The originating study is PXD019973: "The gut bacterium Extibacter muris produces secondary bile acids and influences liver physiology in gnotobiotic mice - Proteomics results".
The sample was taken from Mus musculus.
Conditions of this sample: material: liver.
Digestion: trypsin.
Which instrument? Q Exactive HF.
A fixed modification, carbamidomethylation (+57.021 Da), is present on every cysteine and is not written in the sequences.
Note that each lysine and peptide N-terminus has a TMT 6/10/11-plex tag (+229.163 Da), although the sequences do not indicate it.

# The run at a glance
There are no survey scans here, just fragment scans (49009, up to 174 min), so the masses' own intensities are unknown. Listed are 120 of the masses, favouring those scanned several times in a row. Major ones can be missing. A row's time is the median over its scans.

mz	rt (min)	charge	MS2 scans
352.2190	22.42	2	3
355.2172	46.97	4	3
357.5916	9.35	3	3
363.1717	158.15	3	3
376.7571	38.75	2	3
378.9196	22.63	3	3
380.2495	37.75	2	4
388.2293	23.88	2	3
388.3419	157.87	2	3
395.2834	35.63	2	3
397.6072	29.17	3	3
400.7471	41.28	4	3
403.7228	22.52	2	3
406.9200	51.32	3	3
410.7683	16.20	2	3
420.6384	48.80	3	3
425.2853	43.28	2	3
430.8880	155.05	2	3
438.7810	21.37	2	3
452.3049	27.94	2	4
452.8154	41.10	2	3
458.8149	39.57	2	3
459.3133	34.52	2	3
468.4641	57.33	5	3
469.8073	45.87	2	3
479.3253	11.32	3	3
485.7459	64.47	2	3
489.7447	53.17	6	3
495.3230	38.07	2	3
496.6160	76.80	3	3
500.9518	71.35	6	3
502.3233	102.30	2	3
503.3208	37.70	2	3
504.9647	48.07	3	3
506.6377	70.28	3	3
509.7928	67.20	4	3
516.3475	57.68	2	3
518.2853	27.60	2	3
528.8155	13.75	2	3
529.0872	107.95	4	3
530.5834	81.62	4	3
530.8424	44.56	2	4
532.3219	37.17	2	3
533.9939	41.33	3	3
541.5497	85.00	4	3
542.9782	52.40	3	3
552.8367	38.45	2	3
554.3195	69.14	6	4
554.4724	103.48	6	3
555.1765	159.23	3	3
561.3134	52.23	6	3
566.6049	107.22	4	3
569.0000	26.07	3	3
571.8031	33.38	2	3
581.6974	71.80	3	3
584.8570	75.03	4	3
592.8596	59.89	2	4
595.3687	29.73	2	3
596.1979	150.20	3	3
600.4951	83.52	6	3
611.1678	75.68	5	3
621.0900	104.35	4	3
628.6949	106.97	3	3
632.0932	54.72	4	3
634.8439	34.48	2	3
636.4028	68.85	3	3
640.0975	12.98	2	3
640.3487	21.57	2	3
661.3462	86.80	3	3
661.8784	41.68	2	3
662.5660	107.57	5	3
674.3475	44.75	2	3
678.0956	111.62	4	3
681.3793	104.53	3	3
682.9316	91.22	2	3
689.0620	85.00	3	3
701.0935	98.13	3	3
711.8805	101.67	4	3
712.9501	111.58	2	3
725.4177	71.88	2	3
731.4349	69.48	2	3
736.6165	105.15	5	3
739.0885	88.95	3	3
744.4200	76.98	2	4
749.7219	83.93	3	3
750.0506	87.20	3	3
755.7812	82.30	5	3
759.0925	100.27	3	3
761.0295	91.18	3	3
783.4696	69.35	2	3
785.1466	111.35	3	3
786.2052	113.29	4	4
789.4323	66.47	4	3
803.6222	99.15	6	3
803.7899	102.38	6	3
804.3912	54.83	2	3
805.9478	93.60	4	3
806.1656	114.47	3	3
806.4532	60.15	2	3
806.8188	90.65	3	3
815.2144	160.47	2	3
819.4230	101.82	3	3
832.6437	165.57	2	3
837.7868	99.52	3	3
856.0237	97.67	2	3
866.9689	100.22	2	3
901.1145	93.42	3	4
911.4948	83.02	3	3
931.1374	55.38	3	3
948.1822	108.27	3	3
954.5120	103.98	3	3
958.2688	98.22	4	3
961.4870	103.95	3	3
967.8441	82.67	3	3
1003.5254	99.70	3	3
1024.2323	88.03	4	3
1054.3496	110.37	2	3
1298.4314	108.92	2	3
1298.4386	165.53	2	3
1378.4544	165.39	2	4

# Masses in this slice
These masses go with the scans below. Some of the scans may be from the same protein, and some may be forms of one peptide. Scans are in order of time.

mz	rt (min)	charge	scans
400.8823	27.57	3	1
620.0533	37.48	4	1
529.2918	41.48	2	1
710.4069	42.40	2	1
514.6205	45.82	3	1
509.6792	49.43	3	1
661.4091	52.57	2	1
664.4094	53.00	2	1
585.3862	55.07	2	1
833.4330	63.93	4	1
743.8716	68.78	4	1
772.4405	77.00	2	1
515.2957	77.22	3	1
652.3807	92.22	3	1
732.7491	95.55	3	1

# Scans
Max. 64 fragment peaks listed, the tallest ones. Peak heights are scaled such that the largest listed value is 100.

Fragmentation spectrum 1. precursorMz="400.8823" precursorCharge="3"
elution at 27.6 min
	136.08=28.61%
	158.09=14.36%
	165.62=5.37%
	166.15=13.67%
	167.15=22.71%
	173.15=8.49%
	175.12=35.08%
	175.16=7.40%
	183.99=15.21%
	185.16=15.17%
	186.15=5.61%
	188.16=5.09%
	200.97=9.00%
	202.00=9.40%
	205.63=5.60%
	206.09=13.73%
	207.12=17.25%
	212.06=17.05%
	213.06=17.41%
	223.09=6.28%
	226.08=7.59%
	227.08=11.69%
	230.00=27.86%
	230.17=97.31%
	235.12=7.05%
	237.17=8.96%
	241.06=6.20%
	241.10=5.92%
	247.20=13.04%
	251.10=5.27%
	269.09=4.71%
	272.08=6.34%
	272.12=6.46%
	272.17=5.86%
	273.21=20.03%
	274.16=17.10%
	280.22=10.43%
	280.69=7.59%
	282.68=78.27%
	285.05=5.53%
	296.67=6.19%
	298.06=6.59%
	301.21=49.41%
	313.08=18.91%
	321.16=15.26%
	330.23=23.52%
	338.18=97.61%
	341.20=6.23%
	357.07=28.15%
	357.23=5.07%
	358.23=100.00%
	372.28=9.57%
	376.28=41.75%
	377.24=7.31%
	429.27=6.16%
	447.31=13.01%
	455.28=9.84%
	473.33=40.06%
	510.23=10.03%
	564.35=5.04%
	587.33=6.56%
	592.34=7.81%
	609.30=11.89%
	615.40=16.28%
Peak assignments: y1 175.12 | y2 338.18 | y4 510.23 | y5 609.30 | b1 358.23 | b2 455.28 | b3 592.34 | b3 2+ 296.67 | y1-NH3 158.09 | y2-NH3 321.16 | a1 330.23 | a3 564.35 | internal VGD 272.12 | imm Y 136.08 | whole tag 230.17
Ranked matches: {"QPHVGDYR": 0.99}
Source protein: Proteasome activator complex subunit 1 (Psme1, P97371)

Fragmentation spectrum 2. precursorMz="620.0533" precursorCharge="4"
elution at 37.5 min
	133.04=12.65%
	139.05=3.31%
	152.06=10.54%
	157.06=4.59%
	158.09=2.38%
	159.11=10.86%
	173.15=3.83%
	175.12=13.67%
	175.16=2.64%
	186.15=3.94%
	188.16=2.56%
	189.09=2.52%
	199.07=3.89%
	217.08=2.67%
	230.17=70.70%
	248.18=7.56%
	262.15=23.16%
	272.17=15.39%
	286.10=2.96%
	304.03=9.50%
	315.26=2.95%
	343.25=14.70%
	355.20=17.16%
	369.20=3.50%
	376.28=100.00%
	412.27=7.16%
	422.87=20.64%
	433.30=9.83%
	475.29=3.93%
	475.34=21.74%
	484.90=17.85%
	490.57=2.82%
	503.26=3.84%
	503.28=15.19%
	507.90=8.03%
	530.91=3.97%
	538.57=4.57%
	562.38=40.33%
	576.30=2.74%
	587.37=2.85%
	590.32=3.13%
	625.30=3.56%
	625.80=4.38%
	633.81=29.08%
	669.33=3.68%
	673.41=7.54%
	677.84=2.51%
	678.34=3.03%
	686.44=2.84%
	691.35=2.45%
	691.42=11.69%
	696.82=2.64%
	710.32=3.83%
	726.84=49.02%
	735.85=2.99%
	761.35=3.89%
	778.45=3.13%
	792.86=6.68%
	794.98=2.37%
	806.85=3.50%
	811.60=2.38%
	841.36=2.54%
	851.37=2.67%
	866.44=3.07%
Peak assignments: y1 376.28 | y2 475.34 | y3 562.38 | y4 691.42 | y5 778.45 | b1 343.25 | b2 503.28 | b4 2+ 369.20 | b5 866.44 | b7 2+ 576.30 | b8 2+ 633.81 | b8 3+ 422.87 | b9 2+ 669.33 | b10 2+ 726.84 | b10 3+ 484.90 | b11 2+ 806.85 | y4-H2O 673.41 | b6-NH3 2+ 503.26 | b8-NH3 2+ 625.30 | b12-H2O 2+ 841.36 | a1 315.26 | a2 475.29 | internal SE-CO 189.09 | internal SE-H2O 199.07 | internal SE 217.08 | imm C(cam) 133.04 | whole tag 230.17 | b8-NH3 2+ isotope 625.80
Ranked matches: {"LCPHEREDADCSSESVK": 0.99}
Source protein: Macrophage scavenger receptor types I and II (Msr1, Q3U2C3)

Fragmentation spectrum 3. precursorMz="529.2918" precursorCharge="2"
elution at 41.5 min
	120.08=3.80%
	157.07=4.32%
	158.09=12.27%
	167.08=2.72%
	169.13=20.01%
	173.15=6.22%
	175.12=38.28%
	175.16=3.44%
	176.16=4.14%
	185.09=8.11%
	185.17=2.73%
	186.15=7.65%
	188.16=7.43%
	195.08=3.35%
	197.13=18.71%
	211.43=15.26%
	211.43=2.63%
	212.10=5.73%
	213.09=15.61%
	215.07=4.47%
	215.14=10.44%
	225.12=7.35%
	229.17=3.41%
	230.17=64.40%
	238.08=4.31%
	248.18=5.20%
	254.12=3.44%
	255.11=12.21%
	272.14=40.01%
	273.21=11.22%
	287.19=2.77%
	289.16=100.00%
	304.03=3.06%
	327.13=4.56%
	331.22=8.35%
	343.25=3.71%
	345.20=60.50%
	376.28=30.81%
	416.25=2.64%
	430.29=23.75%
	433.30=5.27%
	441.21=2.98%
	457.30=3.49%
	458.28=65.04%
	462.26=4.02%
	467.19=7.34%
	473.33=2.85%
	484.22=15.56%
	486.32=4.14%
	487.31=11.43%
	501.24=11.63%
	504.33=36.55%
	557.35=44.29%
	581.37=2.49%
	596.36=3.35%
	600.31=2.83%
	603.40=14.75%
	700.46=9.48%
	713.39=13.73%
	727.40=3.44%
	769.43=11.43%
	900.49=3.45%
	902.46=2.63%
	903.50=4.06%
Peak assignments: y1 175.12 | y2 289.16 | y4 501.24 | y5 600.31 | y6 713.39 | b1 345.20 | b2 458.28 | b3 557.35 | b5 769.43 | y1-NH3 158.09 | y2-NH3 272.14 | y4-NH3 484.22 | a2 430.29 | internal VP-CO 169.13 | internal PD-CO 185.09 | internal VP 197.13 | internal PD 213.09 | internal PDN 327.13 | whole tag 230.17
Ranked matches: {"DLVPDNR": 0.90}
Source protein: RNA transcription, translation and transport factor protein (RTRAF, Q9CQE8)

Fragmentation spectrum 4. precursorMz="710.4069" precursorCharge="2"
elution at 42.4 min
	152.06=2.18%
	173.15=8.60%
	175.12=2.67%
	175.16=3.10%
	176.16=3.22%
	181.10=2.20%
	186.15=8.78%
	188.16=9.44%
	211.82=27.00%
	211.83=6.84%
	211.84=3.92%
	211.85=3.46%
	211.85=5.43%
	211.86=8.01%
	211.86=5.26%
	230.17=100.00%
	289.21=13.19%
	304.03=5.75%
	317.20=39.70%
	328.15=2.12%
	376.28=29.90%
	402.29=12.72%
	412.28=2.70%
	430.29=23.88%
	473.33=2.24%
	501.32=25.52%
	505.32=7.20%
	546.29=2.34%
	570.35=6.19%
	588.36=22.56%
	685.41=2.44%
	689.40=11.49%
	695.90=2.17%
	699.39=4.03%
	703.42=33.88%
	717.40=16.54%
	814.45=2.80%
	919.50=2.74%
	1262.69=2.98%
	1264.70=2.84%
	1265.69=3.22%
Peak assignments: y1 376.28 | y2 505.32 | y4 703.42 | y6 919.50 | b1 317.20 | b2 430.29 | b3 501.32 | b4 588.36 | b5 717.40 | b6 814.45 | y4-H2O 685.41 | b2-H2O 412.28 | b4-H2O 570.35 | b5-H2O 699.39 | a1 289.21 | a2 402.29 | a3 473.33 | a5 689.40 | internal EPT 328.15 | whole tag 230.17
Ranked matches: {"SIASEPTEK": 0.99}
Source protein: Integrin alpha-1 (Itga1, Q3V3R4)

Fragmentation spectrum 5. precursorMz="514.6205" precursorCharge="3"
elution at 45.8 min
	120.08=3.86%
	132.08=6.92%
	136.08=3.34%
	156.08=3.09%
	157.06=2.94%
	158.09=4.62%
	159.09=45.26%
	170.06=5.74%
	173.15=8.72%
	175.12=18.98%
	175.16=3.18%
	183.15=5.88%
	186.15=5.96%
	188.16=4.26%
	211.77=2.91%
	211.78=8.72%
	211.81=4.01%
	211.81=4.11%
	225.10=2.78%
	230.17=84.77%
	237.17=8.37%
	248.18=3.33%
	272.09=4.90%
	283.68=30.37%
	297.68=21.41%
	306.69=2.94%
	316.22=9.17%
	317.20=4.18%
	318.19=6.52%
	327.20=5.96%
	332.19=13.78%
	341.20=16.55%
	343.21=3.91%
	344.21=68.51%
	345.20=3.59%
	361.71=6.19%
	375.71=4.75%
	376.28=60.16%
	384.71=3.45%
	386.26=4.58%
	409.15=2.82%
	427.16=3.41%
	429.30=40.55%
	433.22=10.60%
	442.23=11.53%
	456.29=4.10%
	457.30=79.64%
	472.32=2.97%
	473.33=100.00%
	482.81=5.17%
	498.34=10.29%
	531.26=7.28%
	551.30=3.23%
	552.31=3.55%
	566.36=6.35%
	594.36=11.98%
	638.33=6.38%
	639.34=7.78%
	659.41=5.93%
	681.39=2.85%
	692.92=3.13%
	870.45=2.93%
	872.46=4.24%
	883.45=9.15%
Peak assignments: y1 376.28 | y2 473.33 | y2 2+ 237.17 | y3 659.41 | b1 344.21 | b2 457.30 | b3 594.36 | b3 2+ 297.68 | b4 681.39 | b4 2+ 341.20 | b5 2+ 384.71 | b6 883.45 | b6 2+ 442.23 | b4-H2O 2+ 332.19 | b5-H2O 2+ 375.71 | b6-H2O 2+ 433.22 | a1 316.22 | a2 429.30 | a3 566.36 | internal HS 225.10 | internal HSSD 427.16 | imm W 159.09 | whole tag 230.17
Ranked matches: {"NIHSSDWPK": 0.99}
Source protein: RNA transcription, translation and transport factor protein (RTRAF, Q9CQE8)

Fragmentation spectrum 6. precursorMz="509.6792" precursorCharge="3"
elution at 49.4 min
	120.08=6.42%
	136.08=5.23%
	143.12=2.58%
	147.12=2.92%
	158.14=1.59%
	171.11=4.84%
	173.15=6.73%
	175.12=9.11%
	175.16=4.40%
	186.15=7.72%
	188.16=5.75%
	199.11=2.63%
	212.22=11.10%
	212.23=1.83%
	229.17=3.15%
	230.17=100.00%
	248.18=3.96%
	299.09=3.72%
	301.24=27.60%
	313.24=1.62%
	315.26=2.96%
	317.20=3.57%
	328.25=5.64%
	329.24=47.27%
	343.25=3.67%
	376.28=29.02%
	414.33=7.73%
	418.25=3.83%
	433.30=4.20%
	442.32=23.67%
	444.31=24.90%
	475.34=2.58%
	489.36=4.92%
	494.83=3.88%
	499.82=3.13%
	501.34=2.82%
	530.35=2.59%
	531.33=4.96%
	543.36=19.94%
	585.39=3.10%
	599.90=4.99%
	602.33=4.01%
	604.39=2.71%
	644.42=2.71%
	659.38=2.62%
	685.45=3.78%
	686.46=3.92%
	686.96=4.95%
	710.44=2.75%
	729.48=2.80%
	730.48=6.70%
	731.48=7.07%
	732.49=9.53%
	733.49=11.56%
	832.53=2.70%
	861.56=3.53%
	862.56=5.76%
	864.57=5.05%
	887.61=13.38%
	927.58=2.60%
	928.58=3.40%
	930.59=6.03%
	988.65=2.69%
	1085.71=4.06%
Peak assignments: y1 376.28 | y4 887.61 | y4 2+ 444.31 | y5 988.65 | y5 2+ 494.83 | y6 1085.71 | y6 2+ 543.36 | y7 2+ 599.90 | b1 329.24 | b2 442.32 | a1 301.24 | a2 414.33 | internal PTPGK 710.44 | whole tag 230.17
Ranked matches: {"VIPTPGKK": 0.98}
Source protein: Nucleolin (Ncl, P09405)

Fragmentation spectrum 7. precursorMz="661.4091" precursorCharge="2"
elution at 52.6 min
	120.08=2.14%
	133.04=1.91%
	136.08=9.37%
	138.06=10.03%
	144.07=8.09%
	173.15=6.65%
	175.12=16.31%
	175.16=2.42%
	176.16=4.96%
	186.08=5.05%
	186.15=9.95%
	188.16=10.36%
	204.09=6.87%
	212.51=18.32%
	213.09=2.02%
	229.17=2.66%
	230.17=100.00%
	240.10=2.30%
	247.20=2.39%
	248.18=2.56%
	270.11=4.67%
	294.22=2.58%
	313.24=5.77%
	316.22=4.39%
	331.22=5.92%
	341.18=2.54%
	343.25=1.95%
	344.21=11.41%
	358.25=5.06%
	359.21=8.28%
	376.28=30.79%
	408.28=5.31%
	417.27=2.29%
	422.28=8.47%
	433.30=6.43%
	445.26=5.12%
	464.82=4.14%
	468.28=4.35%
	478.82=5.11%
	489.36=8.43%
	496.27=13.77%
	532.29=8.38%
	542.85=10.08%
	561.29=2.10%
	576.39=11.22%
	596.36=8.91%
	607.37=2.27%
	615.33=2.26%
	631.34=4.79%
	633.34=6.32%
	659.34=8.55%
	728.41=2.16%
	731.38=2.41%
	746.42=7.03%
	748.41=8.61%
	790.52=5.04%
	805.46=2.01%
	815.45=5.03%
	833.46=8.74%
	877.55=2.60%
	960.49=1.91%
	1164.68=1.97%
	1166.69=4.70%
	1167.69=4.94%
Peak assignments: y1 376.28 | y2 489.36 | y3 576.39 | y5 790.52 | y6 877.55 | b1 344.21 | b2 445.26 | b3 532.29 | b4 633.34 | b5 746.42 | b6 833.46 | b4-H2O 615.33 | b5-H2O 728.41 | b6-H2O 815.45 | a1 316.22 | a2 417.27 | a6 805.46 | whole tag 230.17
Ranked matches: {"NTSTLSLK": 0.99}
Source protein: TLC domain-containing protein 2 (Tlcd2, Q8VC26)

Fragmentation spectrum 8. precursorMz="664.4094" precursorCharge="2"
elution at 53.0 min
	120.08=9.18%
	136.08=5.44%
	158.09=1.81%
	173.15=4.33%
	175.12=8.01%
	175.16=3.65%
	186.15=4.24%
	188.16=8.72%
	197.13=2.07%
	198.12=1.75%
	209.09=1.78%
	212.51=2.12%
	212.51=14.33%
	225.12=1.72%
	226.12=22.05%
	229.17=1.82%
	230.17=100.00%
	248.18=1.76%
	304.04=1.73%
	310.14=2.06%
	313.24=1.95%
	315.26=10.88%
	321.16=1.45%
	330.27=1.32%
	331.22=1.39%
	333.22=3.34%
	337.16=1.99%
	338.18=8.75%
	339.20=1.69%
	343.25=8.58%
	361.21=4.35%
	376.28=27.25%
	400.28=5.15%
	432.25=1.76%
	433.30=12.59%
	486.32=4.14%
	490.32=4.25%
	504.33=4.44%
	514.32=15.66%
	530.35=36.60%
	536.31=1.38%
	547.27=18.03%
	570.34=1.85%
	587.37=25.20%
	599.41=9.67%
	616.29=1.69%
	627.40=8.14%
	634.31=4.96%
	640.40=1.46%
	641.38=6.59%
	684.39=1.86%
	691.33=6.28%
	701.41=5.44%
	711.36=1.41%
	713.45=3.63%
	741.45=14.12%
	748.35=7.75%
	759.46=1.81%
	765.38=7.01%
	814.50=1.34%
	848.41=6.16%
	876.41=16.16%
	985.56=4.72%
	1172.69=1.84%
Peak assignments: y1 376.28 | y2 490.32 | y3 587.37 | y4 701.41 | y5 814.50 | y7 985.56 | b1 343.25 | b2 400.28 | b3 514.32 | b4 627.40 | b5 741.45 | y3-NH3 570.34 | y4-NH3 684.39 | a1 315.26 | a3 486.32 | a4 599.41 | a5 713.45 | whole tag 230.17
Ranked matches: {"IGNLNPNK": 0.99}
Source protein: Nucleolin (Ncl, P09405)

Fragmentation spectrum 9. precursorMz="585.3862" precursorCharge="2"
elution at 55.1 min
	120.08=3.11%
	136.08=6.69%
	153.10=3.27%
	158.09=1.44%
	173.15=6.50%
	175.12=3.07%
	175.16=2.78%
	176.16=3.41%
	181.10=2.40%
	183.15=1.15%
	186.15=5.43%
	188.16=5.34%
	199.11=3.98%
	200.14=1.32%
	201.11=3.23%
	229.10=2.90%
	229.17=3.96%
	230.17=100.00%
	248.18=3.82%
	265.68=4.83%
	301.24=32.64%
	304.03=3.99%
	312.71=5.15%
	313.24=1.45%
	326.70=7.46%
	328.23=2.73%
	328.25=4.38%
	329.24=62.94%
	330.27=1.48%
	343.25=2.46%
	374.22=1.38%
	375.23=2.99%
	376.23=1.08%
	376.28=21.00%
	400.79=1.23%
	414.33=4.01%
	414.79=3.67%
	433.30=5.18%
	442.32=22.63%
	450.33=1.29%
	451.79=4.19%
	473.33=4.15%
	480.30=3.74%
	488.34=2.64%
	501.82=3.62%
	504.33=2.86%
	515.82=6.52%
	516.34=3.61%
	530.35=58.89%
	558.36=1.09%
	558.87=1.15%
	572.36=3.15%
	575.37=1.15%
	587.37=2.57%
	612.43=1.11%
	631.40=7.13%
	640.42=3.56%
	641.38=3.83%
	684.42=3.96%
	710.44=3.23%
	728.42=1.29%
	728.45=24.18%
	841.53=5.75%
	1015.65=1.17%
Relative to scan 6, the neutral mass is about 357.26 Da lighter. Shared peaks include that scan's b1, b2 and y1. Moved by the same mass: that scan's y4 to 530.35 (y3 here), y5 to 631.40 (y4 here), y6 to 728.45 (y5 here).
Peak assignments: y1 376.28 | y2 433.30 | y3 530.35 | y4 631.40 | y5 728.45 | y6 841.53 | b1 329.24 | b2 442.32 | b4 640.42 | y5-H2O 710.44 | a1 301.24 | a2 414.33 | a4 612.43 | internal PT-H2O 181.10 | internal PT 199.11 | whole tag 230.17
Ranked matches: {"VIPTPGK": 0.99}
Source protein: Nucleolin (Ncl, P09405) (or a close relative)

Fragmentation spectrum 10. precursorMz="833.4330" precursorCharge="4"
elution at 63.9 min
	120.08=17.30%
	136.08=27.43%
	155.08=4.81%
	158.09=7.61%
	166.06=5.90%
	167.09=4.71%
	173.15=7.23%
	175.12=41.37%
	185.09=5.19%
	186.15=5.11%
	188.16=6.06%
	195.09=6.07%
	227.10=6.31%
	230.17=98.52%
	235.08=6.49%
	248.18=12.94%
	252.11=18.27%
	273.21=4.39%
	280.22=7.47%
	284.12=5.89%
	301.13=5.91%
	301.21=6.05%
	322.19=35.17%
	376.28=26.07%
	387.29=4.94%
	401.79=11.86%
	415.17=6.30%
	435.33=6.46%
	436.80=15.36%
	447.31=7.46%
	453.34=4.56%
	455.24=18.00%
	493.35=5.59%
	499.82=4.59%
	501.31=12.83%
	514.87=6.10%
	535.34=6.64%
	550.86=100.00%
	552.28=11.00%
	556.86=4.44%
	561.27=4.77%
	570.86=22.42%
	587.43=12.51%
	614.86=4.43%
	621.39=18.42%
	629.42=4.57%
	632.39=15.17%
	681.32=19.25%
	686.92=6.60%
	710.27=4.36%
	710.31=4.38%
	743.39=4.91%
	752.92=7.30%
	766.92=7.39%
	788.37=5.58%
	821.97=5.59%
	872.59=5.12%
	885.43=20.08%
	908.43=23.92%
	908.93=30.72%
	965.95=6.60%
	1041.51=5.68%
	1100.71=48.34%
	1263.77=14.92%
Peak assignments: y1 175.12 | y2 322.19 | y4 552.28 | y5 681.32 | y13 2+ 908.43 | y14 2+ 965.95 | b1 587.43 | b4 872.59 | b4 2+ 436.80 | b5 2+ 493.35 | b6 1100.71 | b6 2+ 550.86 | b7 1263.77 | b7 2+ 632.39 | y1-NH3 158.09 | internal PS 185.09 | internal YH 301.13 | imm F 120.08 | imm Y 136.08 | whole tag 230.17 | y13 2+ isotope 908.93
Ranked matches: {"KLTALDYHN[+0.9840]PSGFNCKDETEFR": 0.45, "KLTALDYHNPSGFN[+0.9840]CKDETEFR": 0.20, "KLTALDYHNPSGFNCKDETEFR as its M+1 isotope": 0.20}
Source protein: RNA transcription, translation and transport factor protein (RTRAF, Q9CQE8)

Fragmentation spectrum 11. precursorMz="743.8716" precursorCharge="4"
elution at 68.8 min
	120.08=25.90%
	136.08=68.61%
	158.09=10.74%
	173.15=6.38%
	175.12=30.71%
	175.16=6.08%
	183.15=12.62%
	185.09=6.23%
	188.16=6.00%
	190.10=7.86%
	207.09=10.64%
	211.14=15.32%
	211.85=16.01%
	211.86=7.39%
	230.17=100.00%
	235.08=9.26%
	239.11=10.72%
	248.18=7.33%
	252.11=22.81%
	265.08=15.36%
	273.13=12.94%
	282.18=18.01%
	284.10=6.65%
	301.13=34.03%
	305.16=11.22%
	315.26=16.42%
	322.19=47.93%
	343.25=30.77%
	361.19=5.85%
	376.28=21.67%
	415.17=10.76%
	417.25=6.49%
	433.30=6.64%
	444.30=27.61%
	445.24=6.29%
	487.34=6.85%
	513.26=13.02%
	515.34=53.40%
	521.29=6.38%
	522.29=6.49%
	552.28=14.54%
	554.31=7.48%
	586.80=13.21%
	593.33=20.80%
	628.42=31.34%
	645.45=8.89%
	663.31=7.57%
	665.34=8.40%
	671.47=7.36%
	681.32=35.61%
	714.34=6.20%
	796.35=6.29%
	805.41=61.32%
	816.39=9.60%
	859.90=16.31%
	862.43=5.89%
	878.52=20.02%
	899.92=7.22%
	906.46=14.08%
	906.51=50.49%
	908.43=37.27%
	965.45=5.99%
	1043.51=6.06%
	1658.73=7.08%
Peak assignments: y1 175.12 | y2 322.19 | y4 552.28 | y5 681.32 | y6 796.35 | y9 2+ 714.34 | y11 2+ 816.39 | y12 2+ 859.90 | y13 2+ 908.43 | y14 2+ 965.45 | b1 343.25 | b2 444.30 | b3 515.34 | b4 628.42 | b6 906.51 | b7 2+ 522.29 | y1-NH3 158.09 | y2-NH3 305.16 | y5-H2O 663.31 | y13-NH3 2+ 899.92 | a1 315.26 | a3 487.34 | a6 878.52 | internal PS 185.09 | internal HN 252.11 | internal YH-CO 273.13 | internal YH 301.13 | internal YHN 415.17 | imm F 120.08 | imm Y 136.08 | whole tag 230.17
Ranked matches: {"LTALDYHNPSGFNCKDETEFR": 0.99}
Source protein: RNA transcription, translation and transport factor protein (RTRAF, Q9CQE8)

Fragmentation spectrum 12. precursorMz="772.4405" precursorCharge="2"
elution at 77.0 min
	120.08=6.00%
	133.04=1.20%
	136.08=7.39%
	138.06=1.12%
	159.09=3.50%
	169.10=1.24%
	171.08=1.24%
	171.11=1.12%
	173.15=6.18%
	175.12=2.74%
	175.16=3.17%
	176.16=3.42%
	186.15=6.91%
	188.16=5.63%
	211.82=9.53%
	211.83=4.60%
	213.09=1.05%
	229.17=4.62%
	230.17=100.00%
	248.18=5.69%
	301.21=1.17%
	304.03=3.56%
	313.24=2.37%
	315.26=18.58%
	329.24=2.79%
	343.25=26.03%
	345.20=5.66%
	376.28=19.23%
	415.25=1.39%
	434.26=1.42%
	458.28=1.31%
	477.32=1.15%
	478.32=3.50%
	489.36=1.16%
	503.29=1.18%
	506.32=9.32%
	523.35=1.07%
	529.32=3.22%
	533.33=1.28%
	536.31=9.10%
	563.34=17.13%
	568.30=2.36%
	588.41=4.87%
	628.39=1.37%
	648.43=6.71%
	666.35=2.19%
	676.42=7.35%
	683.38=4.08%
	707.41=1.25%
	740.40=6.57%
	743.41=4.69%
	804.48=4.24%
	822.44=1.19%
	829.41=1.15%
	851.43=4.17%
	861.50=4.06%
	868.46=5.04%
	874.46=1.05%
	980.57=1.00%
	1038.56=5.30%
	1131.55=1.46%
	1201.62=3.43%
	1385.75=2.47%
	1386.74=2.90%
Peak assignments: y1 376.28 | y2 536.31 | y3 683.38 | y4 740.40 | y5 868.46 | y7 1038.56 | y8 1201.62 | b1 343.25 | b2 506.32 | b3 563.34 | b4 676.42 | b5 804.48 | b6 861.50 | y3-NH3 666.35 | y5-NH3 851.43 | a1 315.26 | a2 478.32 | a4 648.43 | internal GI 171.11 | imm F 120.08 | imm C(cam) 133.04 | imm Y 136.08 | whole tag 230.17
Ranked matches: {"LYGIQGFCK": 0.99}
Source protein: GrpE protein homolog 1, mitochondrial (Grpel1, Q99LP6)

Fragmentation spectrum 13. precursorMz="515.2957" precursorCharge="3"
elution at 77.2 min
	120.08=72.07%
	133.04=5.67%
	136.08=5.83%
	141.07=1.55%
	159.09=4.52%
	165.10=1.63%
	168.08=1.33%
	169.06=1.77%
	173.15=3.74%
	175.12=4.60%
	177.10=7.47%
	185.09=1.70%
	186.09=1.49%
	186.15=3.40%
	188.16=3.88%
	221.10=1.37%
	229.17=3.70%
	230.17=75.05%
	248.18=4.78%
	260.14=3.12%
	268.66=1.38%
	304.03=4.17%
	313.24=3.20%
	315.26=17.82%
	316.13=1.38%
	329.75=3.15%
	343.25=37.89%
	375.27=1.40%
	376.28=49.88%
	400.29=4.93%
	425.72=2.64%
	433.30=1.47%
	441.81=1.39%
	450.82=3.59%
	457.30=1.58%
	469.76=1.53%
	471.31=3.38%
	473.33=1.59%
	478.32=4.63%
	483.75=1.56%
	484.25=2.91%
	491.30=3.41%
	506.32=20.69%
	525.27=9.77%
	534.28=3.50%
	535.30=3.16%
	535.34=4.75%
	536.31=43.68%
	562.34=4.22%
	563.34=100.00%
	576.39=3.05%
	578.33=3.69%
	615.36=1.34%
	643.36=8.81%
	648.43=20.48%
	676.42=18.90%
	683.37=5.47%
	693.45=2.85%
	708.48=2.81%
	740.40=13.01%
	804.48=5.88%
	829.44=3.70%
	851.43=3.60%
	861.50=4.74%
The same neutral mass as scan 12, at another charge and at about the same time. The peaks in common include scan 12's b3, b4, b5, b6, y1, y2, y3 and y4.
Peak assignments: y1 376.28 | y2 536.31 | y2 2+ 268.66 | y3 683.37 | y4 740.40 | b1 343.25 | b2 506.32 | b3 563.34 | b4 676.42 | b5 804.48 | b6 861.50 | y2-NH3 2+ 260.14 | y5-NH3 851.43 | a1 315.26 | a2 478.32 | a3 535.34 | a4 648.43 | internal QG 186.09 | imm F 120.08 | imm C(cam) 133.04 | imm Y 136.08 | whole tag 230.17
Ranked matches: {"LYGIQGFCK": 0.99}
Source protein: GrpE protein homolog 1, mitochondrial (Grpel1, Q99LP6)

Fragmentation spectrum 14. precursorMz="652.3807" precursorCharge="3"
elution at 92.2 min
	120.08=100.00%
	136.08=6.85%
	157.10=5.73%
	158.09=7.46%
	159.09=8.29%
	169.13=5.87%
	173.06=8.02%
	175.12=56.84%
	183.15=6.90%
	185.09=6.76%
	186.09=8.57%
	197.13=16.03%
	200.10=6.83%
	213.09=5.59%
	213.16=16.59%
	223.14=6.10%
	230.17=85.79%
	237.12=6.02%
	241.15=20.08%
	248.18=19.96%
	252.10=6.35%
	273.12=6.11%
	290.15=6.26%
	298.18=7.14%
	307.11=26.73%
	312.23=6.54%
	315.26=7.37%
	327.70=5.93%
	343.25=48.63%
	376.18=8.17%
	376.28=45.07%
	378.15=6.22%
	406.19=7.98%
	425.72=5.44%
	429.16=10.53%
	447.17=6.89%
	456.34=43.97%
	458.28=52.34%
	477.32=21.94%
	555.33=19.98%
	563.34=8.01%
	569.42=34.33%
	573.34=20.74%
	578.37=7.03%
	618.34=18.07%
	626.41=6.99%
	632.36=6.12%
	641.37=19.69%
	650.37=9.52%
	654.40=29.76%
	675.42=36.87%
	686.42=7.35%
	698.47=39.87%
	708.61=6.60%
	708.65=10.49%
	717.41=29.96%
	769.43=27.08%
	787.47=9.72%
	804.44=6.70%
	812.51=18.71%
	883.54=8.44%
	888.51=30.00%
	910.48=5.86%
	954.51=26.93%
Peak assignments: y1 175.12 | y3 406.19 | y5 618.34 | y6 717.41 | b1 343.25 | b2 456.34 | b3 569.42 | b4 698.47 | b5 812.51 | b6 883.54 | y1-NH3 158.09 | a1 315.26 | internal VVL 312.23 | whole tag 230.17
Ranked matches: {"LLLENAQQVVLVCAR": 0.99}
Source protein: Probable imidazolonepropionase (Amdhd1, Q9DBA8)

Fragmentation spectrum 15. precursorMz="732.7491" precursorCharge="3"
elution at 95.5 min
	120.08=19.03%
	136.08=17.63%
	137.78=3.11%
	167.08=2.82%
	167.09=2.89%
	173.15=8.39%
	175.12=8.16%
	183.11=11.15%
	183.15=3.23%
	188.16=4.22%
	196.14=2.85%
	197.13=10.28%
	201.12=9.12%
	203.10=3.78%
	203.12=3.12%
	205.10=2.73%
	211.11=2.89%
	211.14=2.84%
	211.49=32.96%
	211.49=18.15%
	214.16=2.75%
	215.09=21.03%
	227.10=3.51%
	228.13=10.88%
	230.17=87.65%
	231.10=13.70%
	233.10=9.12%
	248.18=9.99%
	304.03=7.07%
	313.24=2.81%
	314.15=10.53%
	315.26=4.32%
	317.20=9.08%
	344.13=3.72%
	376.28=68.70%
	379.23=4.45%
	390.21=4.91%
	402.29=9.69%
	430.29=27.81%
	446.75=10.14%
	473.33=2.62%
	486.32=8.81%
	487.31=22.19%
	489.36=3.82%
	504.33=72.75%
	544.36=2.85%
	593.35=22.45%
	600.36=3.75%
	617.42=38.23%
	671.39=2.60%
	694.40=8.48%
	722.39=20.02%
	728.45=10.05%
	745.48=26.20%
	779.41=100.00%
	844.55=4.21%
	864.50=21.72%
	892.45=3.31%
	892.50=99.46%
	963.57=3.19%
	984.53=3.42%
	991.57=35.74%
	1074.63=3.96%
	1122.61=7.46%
Peak assignments: y1 376.28 | y2 504.33 | y3 617.42 | y4 745.48 | y5 844.55 | y7 1074.63 | b1 317.20 | b2 430.29 | b3 593.35 | b4 722.39 | b5 779.41 | b6 892.50 | b7 991.57 | b8 1122.61 | y2-H2O 486.32 | y2-NH3 487.31 | y4-NH3 728.45 | a2 402.29 | a4 694.40 | a6 864.50 | a7 963.57 | internal TE-CO 203.10 | internal MT-CO 205.10 | internal MT-H2O 215.09 | internal VQ 228.13 | internal TE 231.10 | internal MT 233.10 | imm Y 136.08 | whole tag 230.17
Ranked matches: {"SLYEGLVMTEVQIQK": 0.99}
Source protein: GrpE protein homolog 1, mitochondrial (Grpel1, Q99LP6)

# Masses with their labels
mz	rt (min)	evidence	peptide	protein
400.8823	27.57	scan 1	QPHVGDYR	Psme1
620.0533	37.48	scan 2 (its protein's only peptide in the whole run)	LCPHEREDADCSSESVK	Msr1 (rests on one peptide)
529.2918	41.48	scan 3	DLVPDNR	RTRAF
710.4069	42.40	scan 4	SIASEPTEK	Itga1
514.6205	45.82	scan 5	NIHSSDWPK	RTRAF
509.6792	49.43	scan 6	VIPTPGKK	Ncl
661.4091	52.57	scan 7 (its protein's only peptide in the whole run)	NTSTLSLK	Tlcd2 (rests on one peptide)
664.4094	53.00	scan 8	IGNLNPNK	Ncl
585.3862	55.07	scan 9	VIPTPGK	Ncl (or a close relative)
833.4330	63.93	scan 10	KLTALDYHN[+0.9840]PSGFNCKDETEFR (modification uncertain)	RTRAF
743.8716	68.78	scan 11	LTALDYHNPSGFNCKDETEFR	RTRAF
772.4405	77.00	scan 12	LYGIQGFCK	Grpel1
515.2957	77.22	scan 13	LYGIQGFCK	Grpel1
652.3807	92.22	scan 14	LLLENAQQVVLVCAR	Amdhd1
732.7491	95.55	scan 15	SLYEGLVMTEVQIQK	Grpel1

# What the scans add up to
- Scans 3, 5, 10 and 11: 4 peptides of RNA transcription, translation and transport factor protein (RTRAF, Q9CQE8). These scans cover residues 5-26, 50-58 and 101-107 of its 244 residues.
- Scans 6, 8 and 9: 3 peptides of Nucleolin (Ncl, P09405). These scans cover residues 103-110 and 313-320 of its 707 residues. 1 of the peptides could also come from a close relative.
- Scans 12, 13 and 15: 2 peptides of GrpE protein homolog 1, mitochondrial (Grpel1, Q99LP6). These scans cover residues 101-109 and 139-153 of its 217 residues.